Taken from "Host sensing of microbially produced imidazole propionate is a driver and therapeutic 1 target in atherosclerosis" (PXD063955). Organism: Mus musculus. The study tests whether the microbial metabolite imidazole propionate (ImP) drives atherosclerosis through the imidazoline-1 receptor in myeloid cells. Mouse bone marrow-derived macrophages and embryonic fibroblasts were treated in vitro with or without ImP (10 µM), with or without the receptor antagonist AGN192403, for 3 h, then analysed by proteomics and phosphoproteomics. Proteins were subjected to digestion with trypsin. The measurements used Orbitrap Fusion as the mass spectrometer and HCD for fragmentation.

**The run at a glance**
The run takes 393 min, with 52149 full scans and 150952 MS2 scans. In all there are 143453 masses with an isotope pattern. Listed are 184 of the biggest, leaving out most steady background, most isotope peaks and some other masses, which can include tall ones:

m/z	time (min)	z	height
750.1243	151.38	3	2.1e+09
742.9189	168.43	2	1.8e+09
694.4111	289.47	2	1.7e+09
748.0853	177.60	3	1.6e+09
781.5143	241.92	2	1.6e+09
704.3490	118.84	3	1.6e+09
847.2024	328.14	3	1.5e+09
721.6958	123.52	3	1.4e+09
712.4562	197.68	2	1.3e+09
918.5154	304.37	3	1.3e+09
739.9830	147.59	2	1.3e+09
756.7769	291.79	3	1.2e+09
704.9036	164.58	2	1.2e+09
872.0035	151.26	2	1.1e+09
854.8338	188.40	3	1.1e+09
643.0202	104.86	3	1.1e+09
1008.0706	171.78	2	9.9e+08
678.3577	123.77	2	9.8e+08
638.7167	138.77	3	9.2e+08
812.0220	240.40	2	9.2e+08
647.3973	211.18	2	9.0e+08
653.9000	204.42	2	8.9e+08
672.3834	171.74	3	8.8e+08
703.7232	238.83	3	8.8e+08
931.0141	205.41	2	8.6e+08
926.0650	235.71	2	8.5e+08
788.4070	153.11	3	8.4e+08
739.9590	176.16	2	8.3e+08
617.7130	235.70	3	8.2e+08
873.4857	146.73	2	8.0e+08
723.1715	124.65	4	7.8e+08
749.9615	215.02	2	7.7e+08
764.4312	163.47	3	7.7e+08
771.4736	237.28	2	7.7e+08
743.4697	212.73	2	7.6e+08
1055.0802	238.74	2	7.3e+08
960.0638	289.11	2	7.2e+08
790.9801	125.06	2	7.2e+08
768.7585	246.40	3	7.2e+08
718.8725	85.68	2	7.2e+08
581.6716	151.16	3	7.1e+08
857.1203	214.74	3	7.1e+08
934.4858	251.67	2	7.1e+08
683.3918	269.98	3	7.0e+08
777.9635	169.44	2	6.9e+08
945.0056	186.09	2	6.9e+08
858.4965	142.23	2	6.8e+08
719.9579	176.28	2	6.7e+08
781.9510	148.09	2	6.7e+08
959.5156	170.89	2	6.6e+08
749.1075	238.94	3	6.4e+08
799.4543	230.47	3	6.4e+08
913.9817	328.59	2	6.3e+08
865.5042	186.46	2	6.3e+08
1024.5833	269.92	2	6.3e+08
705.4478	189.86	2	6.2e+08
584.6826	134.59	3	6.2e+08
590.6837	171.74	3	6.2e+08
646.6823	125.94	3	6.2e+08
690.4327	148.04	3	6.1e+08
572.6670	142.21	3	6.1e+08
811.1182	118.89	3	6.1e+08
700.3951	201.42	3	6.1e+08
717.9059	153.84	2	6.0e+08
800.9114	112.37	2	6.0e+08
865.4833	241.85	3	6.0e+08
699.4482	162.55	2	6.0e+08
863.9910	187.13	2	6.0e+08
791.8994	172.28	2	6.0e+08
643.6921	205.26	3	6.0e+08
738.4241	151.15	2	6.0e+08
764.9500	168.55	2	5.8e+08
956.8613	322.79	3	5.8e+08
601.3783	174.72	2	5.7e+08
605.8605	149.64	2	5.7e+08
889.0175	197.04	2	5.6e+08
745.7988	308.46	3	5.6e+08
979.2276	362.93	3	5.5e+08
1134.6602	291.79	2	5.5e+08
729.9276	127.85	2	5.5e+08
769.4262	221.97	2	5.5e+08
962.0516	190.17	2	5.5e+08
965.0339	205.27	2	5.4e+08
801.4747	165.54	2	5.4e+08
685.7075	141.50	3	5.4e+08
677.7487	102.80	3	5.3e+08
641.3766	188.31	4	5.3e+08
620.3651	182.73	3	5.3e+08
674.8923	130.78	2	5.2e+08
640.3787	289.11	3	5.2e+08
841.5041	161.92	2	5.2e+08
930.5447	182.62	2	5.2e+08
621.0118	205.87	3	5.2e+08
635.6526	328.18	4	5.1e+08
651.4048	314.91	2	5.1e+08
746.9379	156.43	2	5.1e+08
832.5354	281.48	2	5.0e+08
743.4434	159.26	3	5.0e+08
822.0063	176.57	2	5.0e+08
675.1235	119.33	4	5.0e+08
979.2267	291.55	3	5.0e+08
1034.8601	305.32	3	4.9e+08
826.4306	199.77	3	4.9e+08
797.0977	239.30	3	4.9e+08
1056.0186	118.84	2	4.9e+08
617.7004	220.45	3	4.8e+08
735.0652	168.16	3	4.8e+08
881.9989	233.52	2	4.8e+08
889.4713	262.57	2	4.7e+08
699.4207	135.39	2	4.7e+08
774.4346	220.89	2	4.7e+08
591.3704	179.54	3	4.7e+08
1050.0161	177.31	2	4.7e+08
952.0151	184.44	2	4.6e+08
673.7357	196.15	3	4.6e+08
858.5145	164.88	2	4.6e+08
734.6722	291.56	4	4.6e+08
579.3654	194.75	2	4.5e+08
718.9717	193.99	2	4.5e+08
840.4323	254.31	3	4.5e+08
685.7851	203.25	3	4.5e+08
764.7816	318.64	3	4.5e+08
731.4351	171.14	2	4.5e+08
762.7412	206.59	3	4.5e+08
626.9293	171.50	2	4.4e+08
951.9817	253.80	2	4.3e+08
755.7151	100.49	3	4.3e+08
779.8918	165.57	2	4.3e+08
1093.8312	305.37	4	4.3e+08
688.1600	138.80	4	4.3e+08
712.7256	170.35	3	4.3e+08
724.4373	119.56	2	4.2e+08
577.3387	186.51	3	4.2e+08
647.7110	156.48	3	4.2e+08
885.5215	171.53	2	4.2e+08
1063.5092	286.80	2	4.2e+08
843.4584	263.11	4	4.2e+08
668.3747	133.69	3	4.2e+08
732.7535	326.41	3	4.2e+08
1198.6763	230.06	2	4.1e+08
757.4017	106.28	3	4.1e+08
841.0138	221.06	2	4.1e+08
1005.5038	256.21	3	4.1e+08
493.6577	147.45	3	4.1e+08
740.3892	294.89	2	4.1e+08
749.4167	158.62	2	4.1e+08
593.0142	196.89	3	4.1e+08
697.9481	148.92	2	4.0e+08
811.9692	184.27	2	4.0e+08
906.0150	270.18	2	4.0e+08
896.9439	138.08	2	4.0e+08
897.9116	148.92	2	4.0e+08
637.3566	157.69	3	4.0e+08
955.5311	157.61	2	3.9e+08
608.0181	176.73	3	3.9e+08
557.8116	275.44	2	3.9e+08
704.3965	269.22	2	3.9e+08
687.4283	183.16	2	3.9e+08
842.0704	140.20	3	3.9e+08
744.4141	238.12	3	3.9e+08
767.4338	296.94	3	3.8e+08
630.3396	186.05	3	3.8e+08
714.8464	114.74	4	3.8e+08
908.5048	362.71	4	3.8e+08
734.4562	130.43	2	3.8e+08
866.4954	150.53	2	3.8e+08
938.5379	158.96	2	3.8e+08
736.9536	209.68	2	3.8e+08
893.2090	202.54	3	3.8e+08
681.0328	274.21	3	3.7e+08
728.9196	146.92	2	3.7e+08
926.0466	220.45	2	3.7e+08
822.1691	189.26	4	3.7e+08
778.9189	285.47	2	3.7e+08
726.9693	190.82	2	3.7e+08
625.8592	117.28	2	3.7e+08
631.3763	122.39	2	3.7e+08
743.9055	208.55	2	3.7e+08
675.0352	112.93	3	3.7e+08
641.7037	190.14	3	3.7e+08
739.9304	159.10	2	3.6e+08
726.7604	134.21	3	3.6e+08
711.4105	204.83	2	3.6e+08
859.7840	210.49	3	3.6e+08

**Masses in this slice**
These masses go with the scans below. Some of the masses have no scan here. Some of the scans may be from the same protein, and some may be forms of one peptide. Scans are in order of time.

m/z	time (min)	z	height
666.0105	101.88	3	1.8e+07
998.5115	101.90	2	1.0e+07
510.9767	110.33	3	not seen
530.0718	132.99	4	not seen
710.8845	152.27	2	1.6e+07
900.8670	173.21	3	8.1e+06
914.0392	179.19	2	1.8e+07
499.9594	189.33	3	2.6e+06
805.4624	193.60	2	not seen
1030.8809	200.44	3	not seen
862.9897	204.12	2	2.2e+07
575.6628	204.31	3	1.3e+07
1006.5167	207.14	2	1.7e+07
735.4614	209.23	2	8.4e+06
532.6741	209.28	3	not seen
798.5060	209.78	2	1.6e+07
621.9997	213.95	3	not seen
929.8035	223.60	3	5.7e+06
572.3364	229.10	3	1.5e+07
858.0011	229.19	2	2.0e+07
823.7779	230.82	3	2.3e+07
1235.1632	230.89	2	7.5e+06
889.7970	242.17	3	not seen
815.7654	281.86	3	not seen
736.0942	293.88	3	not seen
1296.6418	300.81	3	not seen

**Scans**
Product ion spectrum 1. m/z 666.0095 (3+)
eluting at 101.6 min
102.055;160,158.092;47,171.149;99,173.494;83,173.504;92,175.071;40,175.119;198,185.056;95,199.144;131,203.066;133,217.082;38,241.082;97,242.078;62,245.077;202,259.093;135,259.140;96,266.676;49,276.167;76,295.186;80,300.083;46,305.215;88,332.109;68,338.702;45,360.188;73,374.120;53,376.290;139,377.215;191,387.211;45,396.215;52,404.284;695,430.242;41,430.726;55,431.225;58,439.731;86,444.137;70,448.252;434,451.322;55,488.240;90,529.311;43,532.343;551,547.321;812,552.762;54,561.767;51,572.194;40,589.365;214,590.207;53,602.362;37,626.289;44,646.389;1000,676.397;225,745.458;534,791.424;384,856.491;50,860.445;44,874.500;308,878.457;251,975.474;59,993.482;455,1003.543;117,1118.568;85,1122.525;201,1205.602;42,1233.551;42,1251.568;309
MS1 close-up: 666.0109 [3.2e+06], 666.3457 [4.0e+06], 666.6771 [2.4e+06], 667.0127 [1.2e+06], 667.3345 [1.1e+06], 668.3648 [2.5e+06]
Peak labels: 175.119 -> y1, 276.167 -> y2, 377.215 -> y3, 448.252 -> y4, 547.321 -> y5, 646.389 -> y6, 745.458 -> y7, 874.500 -> y8, 1003.543 -> y9, 1118.568 -> y10, 1205.602 -> y11, 404.284 -> b1, 532.343 -> b2, 589.365 -> b3, 676.397 -> b4, 791.424 -> b5, 878.457 -> b6, 993.482 -> b7, 1122.525 -> b8, 1251.568 -> b9, 158.092 -> y1-NH3, 259.140 -> y2-NH3, 360.188 -> y3-NH3, 430.242 -> y4-H2O, 431.225 -> y4-NH3, 529.311 -> y5-H2O, 856.491 -> y8-H2O, 860.445 -> b6-H2O, 975.474 -> b7-H2O, 1233.551 -> b9-H2O, 376.290 -> a1, 171.149 -> internal-VV-CO, 175.071 -> internal-SD-CO, 185.056 -> internal-SD-H2O, 199.144 -> internal-VV, 203.066 -> internal-SD, 217.082 -> internal-DE-CO, 241.082 -> internal-EE-H2O, 245.077 -> internal-DE, 259.093 -> internal-EE, 332.109 -> internal-SDE, 374.120 -> internal-DEE, 102.055 -> Imm-E, 305.215 -> cleaved tag
Rank 1: (tmtpro)-VQGSDSDEEVVVATTR
Probability correct: 99%
Other candidates: nothing close
Source protein: Valine--tRNA ligase (Vars1, Q9Z1Q9)

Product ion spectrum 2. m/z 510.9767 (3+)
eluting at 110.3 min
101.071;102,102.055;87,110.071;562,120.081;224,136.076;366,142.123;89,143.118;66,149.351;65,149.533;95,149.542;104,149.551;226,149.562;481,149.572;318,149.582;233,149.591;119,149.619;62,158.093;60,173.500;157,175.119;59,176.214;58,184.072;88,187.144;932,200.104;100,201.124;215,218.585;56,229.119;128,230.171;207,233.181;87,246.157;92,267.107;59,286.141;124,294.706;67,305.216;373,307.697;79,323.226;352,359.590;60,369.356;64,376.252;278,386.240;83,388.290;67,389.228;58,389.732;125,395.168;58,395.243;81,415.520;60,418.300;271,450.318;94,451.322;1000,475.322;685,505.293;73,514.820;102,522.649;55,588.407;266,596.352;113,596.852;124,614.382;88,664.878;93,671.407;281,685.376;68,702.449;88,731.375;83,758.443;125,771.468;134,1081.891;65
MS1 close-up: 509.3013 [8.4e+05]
Peak labels: 451.322 -> y1, 614.382 -> y2, 307.697 -> y2++, 671.407 -> y3, 376.252 -> b1, 475.322 -> b2, 588.407 -> b3, 702.449 -> b4, 771.468 -> b5-H2O, 136.076 -> Imm-Y, 305.216 -> cleaved tag
Rank 1: (tmtpro)-AVINSAGYK(tmtpro)
Probability correct: 99%
Other candidates: nothing close
Source protein: Protein Niban 2 (Niban2, Q8R1F1)

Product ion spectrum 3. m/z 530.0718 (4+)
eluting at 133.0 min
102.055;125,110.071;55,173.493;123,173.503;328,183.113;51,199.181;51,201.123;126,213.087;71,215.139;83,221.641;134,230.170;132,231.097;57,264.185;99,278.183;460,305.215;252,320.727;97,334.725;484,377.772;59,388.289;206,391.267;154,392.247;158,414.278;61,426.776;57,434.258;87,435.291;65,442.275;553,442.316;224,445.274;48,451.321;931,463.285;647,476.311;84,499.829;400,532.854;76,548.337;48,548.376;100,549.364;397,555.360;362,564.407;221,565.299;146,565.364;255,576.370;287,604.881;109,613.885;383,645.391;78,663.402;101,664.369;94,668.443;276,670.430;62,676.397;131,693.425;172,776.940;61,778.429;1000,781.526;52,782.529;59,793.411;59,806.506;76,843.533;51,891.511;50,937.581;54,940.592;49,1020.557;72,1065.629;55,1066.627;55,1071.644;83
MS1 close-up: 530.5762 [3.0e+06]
Peak labels: 451.321 -> y1, 442.316 -> y2++, 499.829 -> y3++, 549.364 -> y4++, 613.885 -> y5++, 670.430 -> y6++, 392.247 -> b1, 463.285 -> b2, 576.370 -> b3, 663.402 -> b4, 778.429 -> b5, 891.511 -> b6, 1020.557 -> b7, 604.881 -> y5-H2O++, 445.274 -> b2-H2O, 645.391 -> b4-H2O, 435.291 -> a2, 548.376 -> a3, 183.113 -> internal-IS-H2O, 201.123 -> internal-IS, 548.337 -> internal-DK(tmtpro), 102.055 -> Imm-E, 305.215 -> cleaved tag
Rank 1: (tmtpro)-SAISDIEVDK(tmtpro)K(tmtpro)
Probability correct: 99%
Other candidates: nothing close
Source protein: Valine--tRNA ligase (Vars1, Q9Z1Q9)

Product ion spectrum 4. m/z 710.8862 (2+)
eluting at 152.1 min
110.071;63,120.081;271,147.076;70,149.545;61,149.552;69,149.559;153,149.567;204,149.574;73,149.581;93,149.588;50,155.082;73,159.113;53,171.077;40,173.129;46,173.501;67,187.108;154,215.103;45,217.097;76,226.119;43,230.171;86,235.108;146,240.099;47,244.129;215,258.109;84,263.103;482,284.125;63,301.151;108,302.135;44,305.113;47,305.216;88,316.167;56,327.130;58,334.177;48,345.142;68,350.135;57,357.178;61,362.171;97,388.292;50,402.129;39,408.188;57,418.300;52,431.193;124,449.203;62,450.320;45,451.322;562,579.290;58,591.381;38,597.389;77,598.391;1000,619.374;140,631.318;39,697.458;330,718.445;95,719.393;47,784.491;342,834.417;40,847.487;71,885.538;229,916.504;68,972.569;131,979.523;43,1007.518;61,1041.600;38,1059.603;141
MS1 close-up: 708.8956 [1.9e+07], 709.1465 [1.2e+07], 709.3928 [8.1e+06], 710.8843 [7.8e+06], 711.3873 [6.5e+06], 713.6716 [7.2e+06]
Peak labels: 451.322 -> y1, 598.391 -> y2, 697.458 -> y3, 784.491 -> y4, 885.538 -> y5, 972.569 -> y6, 1059.603 -> y7, 263.103 -> b2, 362.171 -> b3, 449.203 -> b4, 1041.600 -> y7-H2O, 431.193 -> b4-H2O, 235.108 -> a2, 334.177 -> a3, 159.113 -> internal-VS-CO, 187.108 -> internal-VS, 215.103 -> internal-DV, 284.125 -> internal-DVS-H2O, 302.135 -> internal-DVS, 120.081 -> Imm-F, 305.216 -> cleaved tag
Rank 1: FDVSSTSVFK(tmtpro)
Probability correct: 99%
Other candidates: nothing close
Source protein: Protein Niban 2 (Niban2, Q8R1F1)

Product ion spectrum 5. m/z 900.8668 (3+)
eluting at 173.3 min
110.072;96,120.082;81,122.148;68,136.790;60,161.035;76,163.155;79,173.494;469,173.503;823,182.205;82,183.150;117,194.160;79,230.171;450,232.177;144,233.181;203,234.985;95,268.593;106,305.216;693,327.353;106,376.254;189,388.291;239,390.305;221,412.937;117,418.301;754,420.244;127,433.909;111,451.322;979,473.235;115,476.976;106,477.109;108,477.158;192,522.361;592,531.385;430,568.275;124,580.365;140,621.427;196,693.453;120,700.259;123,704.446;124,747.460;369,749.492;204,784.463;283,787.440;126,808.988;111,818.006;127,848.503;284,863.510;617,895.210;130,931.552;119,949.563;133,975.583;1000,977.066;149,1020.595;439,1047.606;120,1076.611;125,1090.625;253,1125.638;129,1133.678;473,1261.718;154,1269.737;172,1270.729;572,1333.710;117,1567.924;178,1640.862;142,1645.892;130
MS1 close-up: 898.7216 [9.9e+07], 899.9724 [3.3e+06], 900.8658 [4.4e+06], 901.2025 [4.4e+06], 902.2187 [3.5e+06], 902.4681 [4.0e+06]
Peak labels: 451.322 -> y1, 522.361 -> y2, 621.427 -> y3, 749.492 -> y4, 975.583 -> y6, 704.446 -> y7++, 1567.924 -> y8, 784.463 -> y8++, 418.301 -> b1, 531.385 -> b2, 747.460 -> b4, 848.503 -> b5, 949.563 -> b6, 1020.595 -> b7, 1133.678 -> b8, 863.510 -> b10++, 1125.638 -> b15++, 1076.611 -> y14-H2O++, 931.552 -> b6-H2O, 390.305 -> a1, 305.216 -> cleaved tag
Rank 1: (tmtpro)-LISETTAIC(cam)K(tmtpro)PEQVAK(tmtpro)
Probability correct: 99%
Other candidates: nothing close
Source protein: 3-ketodihydrosphingosine reductase (Kdsr, Q6GV12)

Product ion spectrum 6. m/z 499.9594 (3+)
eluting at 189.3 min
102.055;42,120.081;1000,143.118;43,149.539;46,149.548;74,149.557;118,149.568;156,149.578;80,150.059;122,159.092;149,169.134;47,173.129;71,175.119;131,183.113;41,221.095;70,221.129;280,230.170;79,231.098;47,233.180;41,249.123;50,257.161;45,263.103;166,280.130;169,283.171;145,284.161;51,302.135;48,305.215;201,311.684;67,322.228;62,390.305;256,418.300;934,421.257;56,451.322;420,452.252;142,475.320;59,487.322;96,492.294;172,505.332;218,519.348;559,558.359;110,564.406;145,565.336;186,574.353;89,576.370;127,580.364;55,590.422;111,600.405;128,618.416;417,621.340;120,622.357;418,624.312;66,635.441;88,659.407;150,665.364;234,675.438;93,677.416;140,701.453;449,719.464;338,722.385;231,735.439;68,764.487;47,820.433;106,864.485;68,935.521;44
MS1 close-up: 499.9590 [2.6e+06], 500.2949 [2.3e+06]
Peak labels: 175.119 -> y1, 421.257 -> y3, 492.294 -> y4, 621.340 -> y5, 722.385 -> y6, 418.300 -> b1, 505.332 -> b2, 576.370 -> b3, 677.416 -> b4, 257.161 -> y2-NH3, 487.322 -> b2-H2O, 558.359 -> b3-H2O, 659.407 -> b4-H2O, 390.305 -> a1, 302.135 -> internal-TEA, 102.055 -> Imm-E, 120.081 -> Imm-F, 305.215 -> cleaved tag
Rank 1: (tmtpro)-LSATVTEAFVR
Probability correct: 99%
Other candidates: nothing close
Source protein: Valine--tRNA ligase (Vars1, Q9Z1Q9)

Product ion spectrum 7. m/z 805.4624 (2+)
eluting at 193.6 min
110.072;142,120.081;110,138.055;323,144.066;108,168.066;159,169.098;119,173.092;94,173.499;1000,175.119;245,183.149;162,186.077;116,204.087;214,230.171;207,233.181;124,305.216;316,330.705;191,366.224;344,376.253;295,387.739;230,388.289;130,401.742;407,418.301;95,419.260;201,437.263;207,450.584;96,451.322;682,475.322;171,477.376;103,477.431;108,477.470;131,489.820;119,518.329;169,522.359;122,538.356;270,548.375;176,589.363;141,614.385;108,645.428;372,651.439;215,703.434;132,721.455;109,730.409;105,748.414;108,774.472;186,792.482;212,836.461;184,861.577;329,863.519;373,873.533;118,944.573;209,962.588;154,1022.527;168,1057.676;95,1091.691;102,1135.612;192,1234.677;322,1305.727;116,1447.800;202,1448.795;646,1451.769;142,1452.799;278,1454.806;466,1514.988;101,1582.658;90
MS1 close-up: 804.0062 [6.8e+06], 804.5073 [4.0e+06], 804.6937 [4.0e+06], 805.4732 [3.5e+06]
Peak labels: 175.119 -> y1, 836.461 -> y8, 1022.527 -> y10, 1135.612 -> y11, 1234.677 -> y12, 376.253 -> b1, 475.322 -> b2, 645.428 -> b4, 774.472 -> b5, 873.533 -> b6, 944.573 -> b7, 1057.676 -> b8, 305.216 -> cleaved tag
Rank 1: (tmtpro)-AVLGEVALYSGAR
Probability correct: 90%
Other candidates: nothing close
Source protein: Valine--tRNA ligase (Vars1, Q9Z1Q9)

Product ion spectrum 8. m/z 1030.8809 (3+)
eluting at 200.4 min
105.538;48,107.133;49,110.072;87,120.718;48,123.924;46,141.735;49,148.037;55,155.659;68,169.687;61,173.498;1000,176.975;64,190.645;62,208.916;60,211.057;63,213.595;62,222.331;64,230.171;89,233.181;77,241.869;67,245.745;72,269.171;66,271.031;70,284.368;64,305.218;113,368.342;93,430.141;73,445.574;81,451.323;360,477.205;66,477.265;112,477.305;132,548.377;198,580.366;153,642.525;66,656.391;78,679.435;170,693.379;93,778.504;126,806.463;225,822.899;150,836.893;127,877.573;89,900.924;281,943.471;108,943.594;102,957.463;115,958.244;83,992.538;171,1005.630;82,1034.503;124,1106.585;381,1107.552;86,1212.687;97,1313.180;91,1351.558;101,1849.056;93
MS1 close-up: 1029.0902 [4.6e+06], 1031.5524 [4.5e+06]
Peak labels: 451.323 -> y1, 580.366 -> y2, 679.435 -> y3, 778.504 -> y4, 877.573 -> y5, 1005.630 -> y6, 693.379 -> b4, 806.463 -> b5, 992.538 -> b6, 1106.585 -> b7, 836.893 -> b12++, 900.924 -> b14++, 957.463 -> b15++, 1034.503 -> b17-H2O++, 430.141 -> internal-PGC(cam)D, 110.072 -> Imm-H, 305.218 -> cleaved tag
Rank 1: (tmtpro)-GETTLWNPGC(cam)DHAGIATQVVVEK(tmtpro)
Probability correct: 99%
Other candidates: nothing close
Source protein: Valine--tRNA ligase (Vars1, Q9Z1Q9)

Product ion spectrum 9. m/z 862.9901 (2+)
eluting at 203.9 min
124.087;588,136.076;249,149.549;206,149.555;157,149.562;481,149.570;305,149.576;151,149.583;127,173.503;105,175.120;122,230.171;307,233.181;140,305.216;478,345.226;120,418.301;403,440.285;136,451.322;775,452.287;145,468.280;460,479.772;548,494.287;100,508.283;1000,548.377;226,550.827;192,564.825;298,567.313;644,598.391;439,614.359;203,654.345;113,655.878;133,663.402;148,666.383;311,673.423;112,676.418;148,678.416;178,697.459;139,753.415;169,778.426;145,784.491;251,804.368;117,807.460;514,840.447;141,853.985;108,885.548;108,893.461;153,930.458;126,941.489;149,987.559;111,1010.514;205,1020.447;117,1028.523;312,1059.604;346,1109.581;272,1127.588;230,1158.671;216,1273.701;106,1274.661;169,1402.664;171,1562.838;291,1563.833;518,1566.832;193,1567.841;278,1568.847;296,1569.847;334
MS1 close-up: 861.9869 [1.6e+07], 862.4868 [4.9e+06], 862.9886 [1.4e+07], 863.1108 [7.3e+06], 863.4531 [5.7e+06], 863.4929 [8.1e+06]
Relative to scan 4, this peptide measures about 304.21 Da heavier. Recurring here: that scan's y1, y2, y3, y4, y5 and y7. Moved by the same mass: scan 4's b2 to 567.313, b3 to 666.383, b4 to 753.415.
Peak labels: 451.322 -> y1, 598.391 -> y2, 697.459 -> y3, 784.491 -> y4, 885.548 -> y5, 1059.604 -> y7, 1158.671 -> y8, 1273.701 -> y9, 452.287 -> b1, 567.313 -> b2, 666.383 -> b3, 753.415 -> b4, 840.447 -> b5, 941.489 -> b6, 1028.523 -> b7, 1127.588 -> b8, 1274.661 -> b9, 1010.514 -> b7-H2O, 1109.581 -> b8-H2O, 853.985 -> parent-H2O++, 305.216 -> cleaved tag
Rank 1: (tmtpro)-FDVSSTSVFK(tmtpro)
Probability correct: 99%
Other candidates: nothing close
Source protein: Protein Niban 2 (Niban2, Q8R1F1)

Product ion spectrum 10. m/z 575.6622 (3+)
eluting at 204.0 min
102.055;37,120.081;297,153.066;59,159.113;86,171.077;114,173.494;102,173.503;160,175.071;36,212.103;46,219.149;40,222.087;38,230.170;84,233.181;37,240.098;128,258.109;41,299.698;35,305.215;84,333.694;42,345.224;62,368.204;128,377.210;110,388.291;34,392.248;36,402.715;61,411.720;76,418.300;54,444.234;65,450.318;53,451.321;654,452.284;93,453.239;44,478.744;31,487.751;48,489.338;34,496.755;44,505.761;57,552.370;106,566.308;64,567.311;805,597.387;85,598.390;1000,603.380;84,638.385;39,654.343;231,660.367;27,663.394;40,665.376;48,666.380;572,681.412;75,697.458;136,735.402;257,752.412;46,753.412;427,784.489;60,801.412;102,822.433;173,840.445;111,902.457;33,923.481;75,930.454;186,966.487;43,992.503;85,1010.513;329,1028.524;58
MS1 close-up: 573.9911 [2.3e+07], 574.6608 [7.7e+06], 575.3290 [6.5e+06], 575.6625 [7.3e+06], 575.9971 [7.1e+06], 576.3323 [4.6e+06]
Same neutral mass as scan 9, at another charge and at about the same time. Shared peaks include that scan's b3, b4, b5, b7, y1, y2, y3 and y4.
Peak labels: 451.321 -> y1, 598.390 -> y2, 299.698 -> y2++, 697.458 -> y3, 784.489 -> y4, 452.284 -> b1, 567.311 -> b2, 666.380 -> b3, 753.412 -> b4, 840.445 -> b5, 1028.524 -> b7, 735.402 -> b4-H2O, 822.433 -> b5-H2O, 923.481 -> b6-H2O, 1010.513 -> b7-H2O, 638.385 -> a3, 175.071 -> internal-SS, 120.081 -> Imm-F, 305.215 -> cleaved tag
Rank 1: (tmtpro)-FDVSSTSVFK(tmtpro)
Probability correct: 99%
Other candidates: nothing close
Source protein: Protein Niban 2 (Niban2, Q8R1F1)

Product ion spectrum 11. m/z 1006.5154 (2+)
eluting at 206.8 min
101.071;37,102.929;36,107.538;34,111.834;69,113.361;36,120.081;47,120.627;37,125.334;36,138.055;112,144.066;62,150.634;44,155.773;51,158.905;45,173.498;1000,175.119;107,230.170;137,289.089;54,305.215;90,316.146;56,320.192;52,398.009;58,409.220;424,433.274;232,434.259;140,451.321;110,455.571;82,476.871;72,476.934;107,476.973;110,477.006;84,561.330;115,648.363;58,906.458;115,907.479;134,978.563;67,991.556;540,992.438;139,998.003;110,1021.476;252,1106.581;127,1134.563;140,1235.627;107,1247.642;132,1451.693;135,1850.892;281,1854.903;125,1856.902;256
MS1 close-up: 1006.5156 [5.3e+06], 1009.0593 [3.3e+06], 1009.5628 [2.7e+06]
Peak labels: 175.119 -> y1, 409.220 -> y3, 991.556 -> y8, 1106.581 -> y9, 1235.627 -> y10, 1451.693 -> y12, 433.274 -> b1, 561.330 -> b2, 648.363 -> b3, 906.458 -> b5, 1021.476 -> b6, 1134.563 -> b7, 1247.642 -> b8, 998.003 -> parent-NH3++, 101.071 -> Imm-Q, 120.081 -> Imm-F, 305.215 -> cleaved tag
Rank 1: (tmtpro)-QQSEEDLLLQDFSR
Probability correct: 99%
Other candidates: nothing close
Source protein: Translocon-associated protein subunit gamma (Ssr3, Q9DCF9)

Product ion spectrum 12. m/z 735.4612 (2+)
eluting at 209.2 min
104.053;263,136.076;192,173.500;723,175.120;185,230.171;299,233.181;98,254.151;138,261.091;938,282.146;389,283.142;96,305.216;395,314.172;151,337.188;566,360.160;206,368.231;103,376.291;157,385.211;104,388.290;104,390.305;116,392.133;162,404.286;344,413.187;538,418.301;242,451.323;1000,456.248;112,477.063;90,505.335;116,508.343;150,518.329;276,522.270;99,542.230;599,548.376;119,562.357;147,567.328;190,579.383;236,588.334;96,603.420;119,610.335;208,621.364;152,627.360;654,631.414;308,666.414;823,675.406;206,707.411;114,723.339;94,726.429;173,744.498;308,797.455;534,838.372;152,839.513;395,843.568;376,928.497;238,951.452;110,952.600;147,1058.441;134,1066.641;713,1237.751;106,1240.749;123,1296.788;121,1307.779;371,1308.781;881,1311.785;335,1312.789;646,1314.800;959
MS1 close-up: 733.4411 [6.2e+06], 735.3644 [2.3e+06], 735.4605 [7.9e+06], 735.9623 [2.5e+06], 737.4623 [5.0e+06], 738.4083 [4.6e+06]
Peak labels: 175.120 -> y1, 627.360 -> y7, 726.429 -> y8, 839.513 -> y9, 952.600 -> y10, 1066.641 -> y11, 404.286 -> b1, 518.329 -> b2, 631.414 -> b3, 744.498 -> b4, 843.568 -> b5, 610.335 -> y7-NH3, 376.291 -> a1, 603.420 -> a3, 254.151 -> internal-VPG, 283.142 -> internal-PGAG, 305.216 -> cleaved tag
Rank 1: (tmtpro)-VNILVPGAGLGR
Probability correct: 99%
Other candidates: nothing close
Source protein: Carnosine N-methyltransferase (Carnmt1, Q80UY1)

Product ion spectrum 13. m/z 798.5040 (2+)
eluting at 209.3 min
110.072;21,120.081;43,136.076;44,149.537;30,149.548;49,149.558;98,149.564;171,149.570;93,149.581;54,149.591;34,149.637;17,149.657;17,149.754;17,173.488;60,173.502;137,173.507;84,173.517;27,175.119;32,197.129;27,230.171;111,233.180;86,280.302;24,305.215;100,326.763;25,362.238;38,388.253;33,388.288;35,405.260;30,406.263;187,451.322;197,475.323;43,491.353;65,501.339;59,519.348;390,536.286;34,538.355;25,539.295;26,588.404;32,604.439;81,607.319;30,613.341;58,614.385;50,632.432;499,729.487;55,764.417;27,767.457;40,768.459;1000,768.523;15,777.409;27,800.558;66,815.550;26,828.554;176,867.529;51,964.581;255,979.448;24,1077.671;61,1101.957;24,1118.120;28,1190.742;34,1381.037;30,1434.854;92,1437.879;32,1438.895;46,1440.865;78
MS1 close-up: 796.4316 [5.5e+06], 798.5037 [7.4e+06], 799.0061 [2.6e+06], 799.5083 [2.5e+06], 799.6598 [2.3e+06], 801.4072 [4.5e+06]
Peak labels: 451.322 -> y1, 614.385 -> y2, 768.459 -> y4, 867.529 -> y5, 964.581 -> y6, 1077.671 -> y7, 1190.742 -> y8, 406.263 -> b1, 519.348 -> b2, 632.432 -> b3, 729.487 -> b4, 828.554 -> b5, 501.339 -> b2-H2O, 491.353 -> a2, 604.439 -> a3, 800.558 -> a5, 197.129 -> internal-PV, 136.076 -> Imm-Y, 305.215 -> cleaved tag
Rank 1: (tmtpro)-TLLPVPGYK(tmtpro)
Probability correct: 99%
Other candidates: nothing close
Source protein: Valine--tRNA ligase (Vars1, Q9Z1Q9)

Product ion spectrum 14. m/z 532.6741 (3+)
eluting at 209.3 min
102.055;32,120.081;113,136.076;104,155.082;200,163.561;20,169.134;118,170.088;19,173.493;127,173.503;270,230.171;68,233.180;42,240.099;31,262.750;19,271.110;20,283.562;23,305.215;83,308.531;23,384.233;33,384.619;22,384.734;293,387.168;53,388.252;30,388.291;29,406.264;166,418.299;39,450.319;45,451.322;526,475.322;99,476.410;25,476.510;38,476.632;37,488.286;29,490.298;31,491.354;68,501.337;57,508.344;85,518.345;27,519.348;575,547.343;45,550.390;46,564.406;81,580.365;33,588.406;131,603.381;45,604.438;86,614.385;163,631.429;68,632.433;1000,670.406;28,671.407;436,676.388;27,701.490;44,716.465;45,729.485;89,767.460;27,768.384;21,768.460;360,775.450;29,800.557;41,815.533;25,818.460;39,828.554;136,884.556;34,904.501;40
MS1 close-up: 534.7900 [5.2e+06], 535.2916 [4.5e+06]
Same neutral mass as scan 13, at another charge and at about the same time. The peaks in common include that scan's b1, b2, b3, b4, b5, y1, y2 and y4.
Peak labels: 451.322 -> y1, 614.385 -> y2, 671.407 -> y3, 768.460 -> y4, 384.734 -> y4++, 406.264 -> b1, 519.348 -> b2, 632.433 -> b3, 729.485 -> b4, 828.554 -> b5, 501.337 -> b2-H2O, 491.354 -> a2, 604.438 -> a3, 701.490 -> a4, 800.557 -> a5, 155.082 -> internal-PG, 136.076 -> Imm-Y, 305.215 -> cleaved tag
Rank 1: (tmtpro)-TLLPVPGYK(tmtpro)
Probability correct: 99%
Other candidates: nothing close
Source protein: Valine--tRNA ligase (Vars1, Q9Z1Q9)

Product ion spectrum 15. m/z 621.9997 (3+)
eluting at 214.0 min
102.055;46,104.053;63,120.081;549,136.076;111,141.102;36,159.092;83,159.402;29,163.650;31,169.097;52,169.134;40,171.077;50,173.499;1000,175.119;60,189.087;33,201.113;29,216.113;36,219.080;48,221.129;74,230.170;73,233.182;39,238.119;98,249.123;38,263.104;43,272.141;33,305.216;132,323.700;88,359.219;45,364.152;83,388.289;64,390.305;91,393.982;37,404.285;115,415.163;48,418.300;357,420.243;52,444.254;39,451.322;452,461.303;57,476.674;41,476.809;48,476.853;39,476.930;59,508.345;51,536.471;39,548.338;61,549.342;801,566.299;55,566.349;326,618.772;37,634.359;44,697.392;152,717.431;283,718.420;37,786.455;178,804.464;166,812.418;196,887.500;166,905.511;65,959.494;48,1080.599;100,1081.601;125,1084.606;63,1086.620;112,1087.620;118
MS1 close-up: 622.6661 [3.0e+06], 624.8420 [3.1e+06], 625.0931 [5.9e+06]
Peak labels: 451.322 -> y1, 566.349 -> y2, 697.392 -> y3, 812.418 -> y4, 959.494 -> y5, 418.300 -> b1, 549.342 -> b2, 717.431 -> b4, 804.464 -> b5, 905.511 -> b6, 548.338 -> y2-H2O, 786.455 -> b5-H2O, 887.500 -> b6-H2O, 390.305 -> a1, 141.102 -> internal-PA-CO, 169.097 -> internal-PA, 171.077 -> internal-ST-H2O, 189.087 -> internal-ST, 221.129 -> internal-TF-CO, 249.123 -> internal-TF, 263.104 -> internal-FD, 364.152 -> internal-TFD, 104.053 -> Imm-M, 120.081 -> Imm-F, 305.216 -> cleaved tag
Rank 1: (tmtpro)-IMPASTFDMDK(tmtpro)
Probability correct: 99%
Other candidates: nothing close
Source protein: Carnosine N-methyltransferase (Carnmt1, Q80UY1)

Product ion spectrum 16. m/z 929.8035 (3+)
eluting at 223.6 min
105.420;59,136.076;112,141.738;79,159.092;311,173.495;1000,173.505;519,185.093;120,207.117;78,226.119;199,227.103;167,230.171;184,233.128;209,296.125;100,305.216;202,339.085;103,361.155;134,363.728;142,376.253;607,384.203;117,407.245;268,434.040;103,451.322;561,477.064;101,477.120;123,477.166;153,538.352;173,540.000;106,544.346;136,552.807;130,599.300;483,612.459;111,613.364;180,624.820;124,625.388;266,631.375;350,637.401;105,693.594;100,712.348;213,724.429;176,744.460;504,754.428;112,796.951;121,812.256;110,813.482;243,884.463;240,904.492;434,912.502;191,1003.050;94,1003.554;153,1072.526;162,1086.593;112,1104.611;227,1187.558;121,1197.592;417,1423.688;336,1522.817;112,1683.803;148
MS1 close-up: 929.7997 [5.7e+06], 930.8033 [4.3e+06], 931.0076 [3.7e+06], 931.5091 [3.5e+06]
Peak labels: 451.322 -> y1, 637.401 -> y2, 724.429 -> y3, 884.463 -> y4, 1197.592 -> y7, 599.300 -> y7++, 1423.688 -> y9, 712.348 -> y9++, 1683.803 -> y11, 376.253 -> b1, 544.346 -> b3, 631.375 -> b4, 744.460 -> b5, 904.492 -> b6, 1003.554 -> b7, 1104.611 -> b8, 613.364 -> b4-H2O, 1086.593 -> b8-H2O, 185.093 -> internal-PS, 227.103 -> internal-PE, 361.155 -> internal-SLC(cam), 136.076 -> Imm-Y, 159.092 -> Imm-W, 305.216 -> cleaved tag
Rank 1: (tmtpro)-APASLC(cam)VTPYPEPSEC(cam)SWK(tmtpro)
Probability correct: 99%
Other candidates: nothing close
Source protein: Valine--tRNA ligase (Vars1, Q9Z1Q9)

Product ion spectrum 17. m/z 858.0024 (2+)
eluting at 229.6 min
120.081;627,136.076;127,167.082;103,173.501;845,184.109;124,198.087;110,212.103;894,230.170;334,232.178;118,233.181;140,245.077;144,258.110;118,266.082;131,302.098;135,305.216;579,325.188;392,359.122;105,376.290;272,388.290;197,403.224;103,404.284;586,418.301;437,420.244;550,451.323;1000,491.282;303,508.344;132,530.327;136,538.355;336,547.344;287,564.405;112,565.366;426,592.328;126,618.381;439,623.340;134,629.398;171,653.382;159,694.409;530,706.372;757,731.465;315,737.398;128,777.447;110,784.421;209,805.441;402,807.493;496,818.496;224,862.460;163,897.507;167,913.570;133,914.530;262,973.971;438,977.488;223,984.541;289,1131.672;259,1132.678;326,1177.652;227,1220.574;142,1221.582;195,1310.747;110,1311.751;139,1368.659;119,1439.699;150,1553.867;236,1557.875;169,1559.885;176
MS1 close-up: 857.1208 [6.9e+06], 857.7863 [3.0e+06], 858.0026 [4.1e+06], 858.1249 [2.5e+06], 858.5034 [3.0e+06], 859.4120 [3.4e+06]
Peak labels: 451.323 -> y1, 538.355 -> y2, 653.382 -> y3, 784.421 -> y4, 897.507 -> y5, 984.541 -> y6, 418.301 -> b1, 547.344 -> b2, 618.381 -> b3, 731.465 -> b4, 818.496 -> b5, 1177.652 -> b8, 913.570 -> b6-H2O, 305.216 -> cleaved tag
Rank 1: (tmtpro)-LEAISIMDSK(tmtpro)
Probability correct: 99%
Other candidates: nothing close
Source protein: Valine--tRNA ligase (Vars1, Q9Z1Q9)
Probably mixed in: (tmtpro)-DATNVGDEGGFAPNILENK(tmtpro), 3+, precursor 857.12. Ions: 491.282 -> b2, 565.366 -> y2, 592.328 -> b3, 694.409 -> y3, 706.372 -> b4, 805.441 -> b5, 807.493 -> y4, 862.460 -> b6, 977.488 -> b7, 1131.672 -> y7, 1220.574 -> b10

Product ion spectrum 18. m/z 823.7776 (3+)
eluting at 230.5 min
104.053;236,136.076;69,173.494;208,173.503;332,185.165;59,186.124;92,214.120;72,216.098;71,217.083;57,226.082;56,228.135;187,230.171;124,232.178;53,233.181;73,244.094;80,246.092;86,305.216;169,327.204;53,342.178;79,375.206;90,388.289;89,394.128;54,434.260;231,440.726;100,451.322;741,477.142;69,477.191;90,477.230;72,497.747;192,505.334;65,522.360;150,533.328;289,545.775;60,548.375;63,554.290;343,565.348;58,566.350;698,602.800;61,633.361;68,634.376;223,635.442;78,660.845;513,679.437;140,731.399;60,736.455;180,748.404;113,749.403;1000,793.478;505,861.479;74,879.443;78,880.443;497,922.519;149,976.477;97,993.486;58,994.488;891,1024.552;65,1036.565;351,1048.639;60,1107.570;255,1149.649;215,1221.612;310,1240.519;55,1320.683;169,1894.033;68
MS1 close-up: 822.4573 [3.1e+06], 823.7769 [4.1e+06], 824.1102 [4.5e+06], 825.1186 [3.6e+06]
Peak labels: 451.322 -> y1, 566.350 -> y2, 679.437 -> y3, 736.455 -> y4, 793.478 -> y5, 922.519 -> y6, 1036.565 -> y7, 1149.649 -> y8, 434.260 -> b1, 533.328 -> b2, 634.376 -> b3, 749.403 -> b4, 880.443 -> b5, 994.488 -> b6, 1107.570 -> b7, 1221.612 -> b8, 1320.683 -> b9, 731.399 -> b4-H2O, 976.477 -> b6-H2O, 505.334 -> a2, 186.124 -> internal-NV-CO, 214.120 -> internal-NV, 216.098 -> internal-NE-CO, 217.083 -> internal-TD, 226.082 -> internal-NE-H2O, 228.135 -> internal-NL, 244.094 -> internal-NE, 246.092 -> internal-MN, 327.204 -> internal-LNV, 342.178 -> internal-NLN, 104.053 -> Imm-M, 305.216 -> cleaved tag
Rank 1: (tmtpro)-EVTDMNLNVINEGGIDK(tmtpro)
Probability correct: 99%
Other candidates: nothing close
Source protein: Protein Niban 2 (Niban2, Q8R1F1)

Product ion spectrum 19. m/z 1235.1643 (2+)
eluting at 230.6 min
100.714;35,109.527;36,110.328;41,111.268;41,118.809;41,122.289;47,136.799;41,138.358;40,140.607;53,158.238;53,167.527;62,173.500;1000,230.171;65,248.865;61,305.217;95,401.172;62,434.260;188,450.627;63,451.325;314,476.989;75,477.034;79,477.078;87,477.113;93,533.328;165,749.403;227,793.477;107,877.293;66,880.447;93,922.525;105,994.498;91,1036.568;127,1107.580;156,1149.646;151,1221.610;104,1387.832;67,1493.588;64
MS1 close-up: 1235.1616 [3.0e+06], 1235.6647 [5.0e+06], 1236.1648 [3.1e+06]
Same neutral mass as scan 18, in a different charge state and at about the same time. Recurring here: scan 18's b6, b7, b8, y1, y5, y6, y7 and y8.
Peak labels: 451.325 -> y1, 793.477 -> y5, 922.525 -> y6, 1036.568 -> y7, 1149.646 -> y8, 434.260 -> b1, 533.328 -> b2, 749.403 -> b4, 880.447 -> b5, 994.498 -> b6, 1107.580 -> b7, 1221.610 -> b8, 305.217 -> cleaved tag
Rank 1: (tmtpro)-EVTDMNLNVINEGGIDK(tmtpro)
Probability correct: 99%
Other candidates: nothing close
Source protein: Protein Niban 2 (Niban2, Q8R1F1)

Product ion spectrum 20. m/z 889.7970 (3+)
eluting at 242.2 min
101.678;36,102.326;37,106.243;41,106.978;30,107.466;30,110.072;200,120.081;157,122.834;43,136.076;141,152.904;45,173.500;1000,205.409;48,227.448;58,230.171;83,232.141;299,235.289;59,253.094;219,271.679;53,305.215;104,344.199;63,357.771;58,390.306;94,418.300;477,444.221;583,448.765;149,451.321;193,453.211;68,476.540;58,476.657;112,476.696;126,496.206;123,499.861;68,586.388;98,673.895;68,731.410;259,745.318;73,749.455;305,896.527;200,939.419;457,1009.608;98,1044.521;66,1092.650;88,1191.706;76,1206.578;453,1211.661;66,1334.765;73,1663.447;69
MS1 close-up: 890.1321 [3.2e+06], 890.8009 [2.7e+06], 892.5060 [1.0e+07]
Peak labels: 232.141 -> y2, 444.221 -> y4, 745.318 -> y7, 939.419 -> y9, 1206.578 -> y12, 418.300 -> b1, 586.388 -> b3, 749.455 -> b4, 896.527 -> b5, 1009.608 -> b6, 673.895 -> b9++, 731.410 -> b10++, 1092.650 -> b7-H2O, 1191.706 -> b8-H2O, 390.306 -> a1, 253.094 -> internal-HD, 453.211 -> internal-TVHD, 496.206 -> internal-PPGED, 110.072 -> Imm-H, 120.081 -> Imm-F, 136.076 -> Imm-Y, 305.215 -> cleaved tag
Rank 1: (tmtpro)-IPAYFITVHDPAVPPGEDPDGR
Probability correct: 99%
Other candidates: nothing close
Source protein: Valine--tRNA ligase (Vars1, Q9Z1Q9)

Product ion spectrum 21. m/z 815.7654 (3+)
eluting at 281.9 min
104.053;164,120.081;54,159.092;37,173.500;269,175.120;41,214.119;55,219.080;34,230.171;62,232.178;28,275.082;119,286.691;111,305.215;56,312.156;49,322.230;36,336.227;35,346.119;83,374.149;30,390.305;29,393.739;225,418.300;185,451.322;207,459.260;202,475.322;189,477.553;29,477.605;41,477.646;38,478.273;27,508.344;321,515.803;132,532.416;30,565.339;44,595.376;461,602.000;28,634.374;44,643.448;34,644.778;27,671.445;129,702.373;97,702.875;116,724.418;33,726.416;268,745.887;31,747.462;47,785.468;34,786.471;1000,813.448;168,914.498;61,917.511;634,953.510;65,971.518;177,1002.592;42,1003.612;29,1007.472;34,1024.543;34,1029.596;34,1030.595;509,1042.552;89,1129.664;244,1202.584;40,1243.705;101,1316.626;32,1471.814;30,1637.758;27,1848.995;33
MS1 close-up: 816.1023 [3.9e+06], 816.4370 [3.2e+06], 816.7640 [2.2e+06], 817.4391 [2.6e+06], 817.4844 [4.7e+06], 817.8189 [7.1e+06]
Peak labels: 451.322 -> y1, 508.344 -> y2, 595.376 -> y3, 726.416 -> y4, 813.448 -> y5, 914.498 -> y6, 971.518 -> y7, 1042.552 -> y8, 1202.584 -> y9, 1316.626 -> y10, 418.300 -> b1, 475.322 -> b2, 671.445 -> b4, 786.471 -> b5, 917.511 -> b6, 1030.595 -> b7, 1129.664 -> b8, 1243.705 -> b9, 953.510 -> y7-H2O, 1024.543 -> y8-H2O, 390.305 -> a1, 643.448 -> a4, 214.119 -> internal-VN, 219.080 -> internal-SM, 275.082 -> internal-NC(cam), 312.156 -> internal-PVD, 346.119 -> internal-NC(cam)A, 374.149 -> internal-VNC(cam), 104.053 -> Imm-M, 305.215 -> cleaved tag
Rank 1: (tmtpro)-LGPVDMLVNC(cam)AGTSMSGK(tmtpro)
Probability correct: 99%
Other candidates: nothing close
Source protein: 3-ketodihydrosphingosine reductase (Kdsr, Q6GV12)

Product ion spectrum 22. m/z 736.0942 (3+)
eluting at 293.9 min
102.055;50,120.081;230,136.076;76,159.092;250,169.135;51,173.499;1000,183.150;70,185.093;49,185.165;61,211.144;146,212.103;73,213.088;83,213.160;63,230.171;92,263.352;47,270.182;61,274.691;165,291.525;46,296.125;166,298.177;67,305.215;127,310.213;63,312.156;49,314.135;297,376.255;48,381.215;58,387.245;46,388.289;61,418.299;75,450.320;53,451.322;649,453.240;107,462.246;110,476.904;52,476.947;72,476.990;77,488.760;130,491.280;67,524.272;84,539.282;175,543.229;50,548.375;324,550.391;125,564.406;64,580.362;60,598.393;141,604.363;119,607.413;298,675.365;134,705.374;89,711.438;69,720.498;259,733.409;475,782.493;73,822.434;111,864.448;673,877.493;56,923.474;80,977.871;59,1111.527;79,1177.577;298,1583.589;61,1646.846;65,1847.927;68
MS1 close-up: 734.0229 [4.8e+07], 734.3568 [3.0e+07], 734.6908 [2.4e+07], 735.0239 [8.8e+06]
Peak labels: 451.322 -> y1, 550.391 -> y2, 607.413 -> y3, 720.498 -> y4, 376.255 -> b1, 491.280 -> b2, 604.363 -> b3, 733.409 -> b4, 864.448 -> b5, 1177.577 -> b8, 270.182 -> internal-VLG, 296.125 -> internal-PTD-H2O, 310.213 -> internal-PLV, 314.135 -> internal-PTD, 524.272 -> internal-PTDPL, 102.055 -> Imm-E, 305.215 -> cleaved tag
Rank 1: (tmtpro)-ADLEMPTDPLVLGVK(tmtpro)
Probability correct: 99%
Other candidates: nothing close
Source protein: Fanconi anemia group B protein homolog (Fancb, Q5XJY6)

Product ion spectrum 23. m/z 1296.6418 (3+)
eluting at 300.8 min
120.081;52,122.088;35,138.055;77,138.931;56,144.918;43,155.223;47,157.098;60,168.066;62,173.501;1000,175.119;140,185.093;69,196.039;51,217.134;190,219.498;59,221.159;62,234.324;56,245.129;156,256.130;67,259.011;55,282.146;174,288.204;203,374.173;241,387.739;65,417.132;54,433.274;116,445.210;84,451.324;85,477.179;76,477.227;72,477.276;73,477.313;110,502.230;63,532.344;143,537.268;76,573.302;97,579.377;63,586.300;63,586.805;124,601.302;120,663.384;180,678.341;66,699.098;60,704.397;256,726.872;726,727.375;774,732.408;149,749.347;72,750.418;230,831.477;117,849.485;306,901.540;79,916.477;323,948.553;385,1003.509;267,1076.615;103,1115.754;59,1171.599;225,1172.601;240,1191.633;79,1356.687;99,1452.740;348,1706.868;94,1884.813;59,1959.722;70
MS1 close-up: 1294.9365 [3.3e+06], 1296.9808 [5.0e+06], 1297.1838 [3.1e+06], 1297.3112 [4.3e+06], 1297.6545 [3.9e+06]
Peak labels: 175.119 -> y1, 288.204 -> y2, 704.397 -> y6, 916.477 -> y8, 1003.509 -> y9, 1171.599 -> y11, 586.300 -> y11++, 678.341 -> y13++, 1452.740 -> y14, 726.872 -> y14++, 433.274 -> b1, 532.344 -> b2, 663.384 -> b3, 750.418 -> b4, 849.485 -> b5, 948.553 -> b6, 1076.615 -> b7, 1191.633 -> b8, 1706.868 -> b13, 732.408 -> b4-H2O, 831.477 -> b5-H2O, 157.098 -> internal-GV, 185.093 -> internal-PS, 217.134 -> internal-PF-CO, 245.129 -> internal-PF, 256.130 -> internal-SPA, 282.146 -> internal-PPS, 374.173 -> internal-PFE, 445.210 -> internal-PFEA, 502.230 -> internal-PFEAG, 537.268 -> internal-PPSPAS, 601.302 -> internal-PFEAGV, 120.081 -> Imm-F, 727.375 -> y14++ isotope, 1172.601 -> y11 isotope
Rank 1: (tmtpro)-QVMSVVQDEESGLPFEAGVEPPSPASPDSVTELR
Probability correct: 99%
Other candidates: nothing close
Source protein: Protein Niban 2 (Niban2, Q8R1F1)

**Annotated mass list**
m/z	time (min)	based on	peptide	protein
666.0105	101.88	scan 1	(tmtpro)-VQGSDSDEEVVVATTR	Vars1
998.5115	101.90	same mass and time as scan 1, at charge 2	(tmtpro)-VQGSDSDEEVVVATTR	Vars1
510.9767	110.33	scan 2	(tmtpro)-AVINSAGYK(tmtpro)	Niban2
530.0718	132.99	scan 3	(tmtpro)-SAISDIEVDK(tmtpro)K(tmtpro)	Vars1
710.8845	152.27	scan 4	FDVSSTSVFK(tmtpro)	Niban2
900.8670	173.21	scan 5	(tmtpro)-LISETTAIC(cam)K(tmtpro)PEQVAK(tmtpro)	Kdsr
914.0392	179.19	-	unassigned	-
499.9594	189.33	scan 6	(tmtpro)-LSATVTEAFVR	Vars1
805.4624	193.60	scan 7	(tmtpro)-AVLGEVALYSGAR	Vars1
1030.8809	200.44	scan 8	(tmtpro)-GETTLWNPGC(cam)DHAGIATQVVVEK(tmtpro)	Vars1
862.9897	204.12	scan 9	(tmtpro)-FDVSSTSVFK(tmtpro)	Niban2
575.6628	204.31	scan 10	(tmtpro)-FDVSSTSVFK(tmtpro)	Niban2
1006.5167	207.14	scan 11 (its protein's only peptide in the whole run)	(tmtpro)-QQSEEDLLLQDFSR	Ssr3 (rests on one peptide)
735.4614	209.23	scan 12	(tmtpro)-VNILVPGAGLGR	Carnmt1
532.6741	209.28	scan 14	(tmtpro)-TLLPVPGYK(tmtpro)	Vars1
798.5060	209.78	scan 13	(tmtpro)-TLLPVPGYK(tmtpro)	Vars1
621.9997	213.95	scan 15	(tmtpro)-IMPASTFDMDK(tmtpro)	Carnmt1
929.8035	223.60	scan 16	(tmtpro)-APASLC(cam)VTPYPEPSEC(cam)SWK(tmtpro)	Vars1
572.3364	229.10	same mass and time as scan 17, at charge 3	(tmtpro)-LEAISIMDSK(tmtpro)	Vars1
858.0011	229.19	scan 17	(tmtpro)-LEAISIMDSK(tmtpro)	Vars1
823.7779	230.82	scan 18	(tmtpro)-EVTDMNLNVINEGGIDK(tmtpro)	Niban2
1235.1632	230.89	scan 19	(tmtpro)-EVTDMNLNVINEGGIDK(tmtpro)	Niban2
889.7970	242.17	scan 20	(tmtpro)-IPAYFITVHDPAVPPGEDPDGR	Vars1
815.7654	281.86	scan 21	(tmtpro)-LGPVDMLVNC(cam)AGTSMSGK(tmtpro)	Kdsr
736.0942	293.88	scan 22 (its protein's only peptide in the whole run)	(tmtpro)-ADLEMPTDPLVLGVK(tmtpro)	Fancb (rests on one peptide)
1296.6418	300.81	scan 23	(tmtpro)-QVMSVVQDEESGLPFEAGVEPPSPASPDSVTELR	Niban2

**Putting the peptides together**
- Scans 1, 3, 6, 7, 8, 13, 14, 16, 17 and 20: 9 peptides of Valine--tRNA ligase (Vars1, Q9Z1Q9). These scans cover residues 202-214, 371-393, 450-460, 482-492, 498-506, 521-536, 608-617, 730-751 and 1081-1099 of its 1263 residues.
- Scans 2, 4, 9, 10, 18, 19 and 23: 4 peptides of Protein Niban 2 (Niban2, Q8R1F1). These scans cover residues 115-123, 368-384, 421-430 and 625-658 of its 749 residues.
- Scans 5 and 21: 2 peptides of 3-ketodihydrosphingosine reductase (Kdsr, Q6GV12). These scans cover residues 112-129 and 237-252 of its 332 residues.
- Scans 12 and 15: 2 peptides of Carnosine N-methyltransferase (Carnmt1, Q80UY1). These scans cover residues 138-148 and 193-204 of its 400 residues.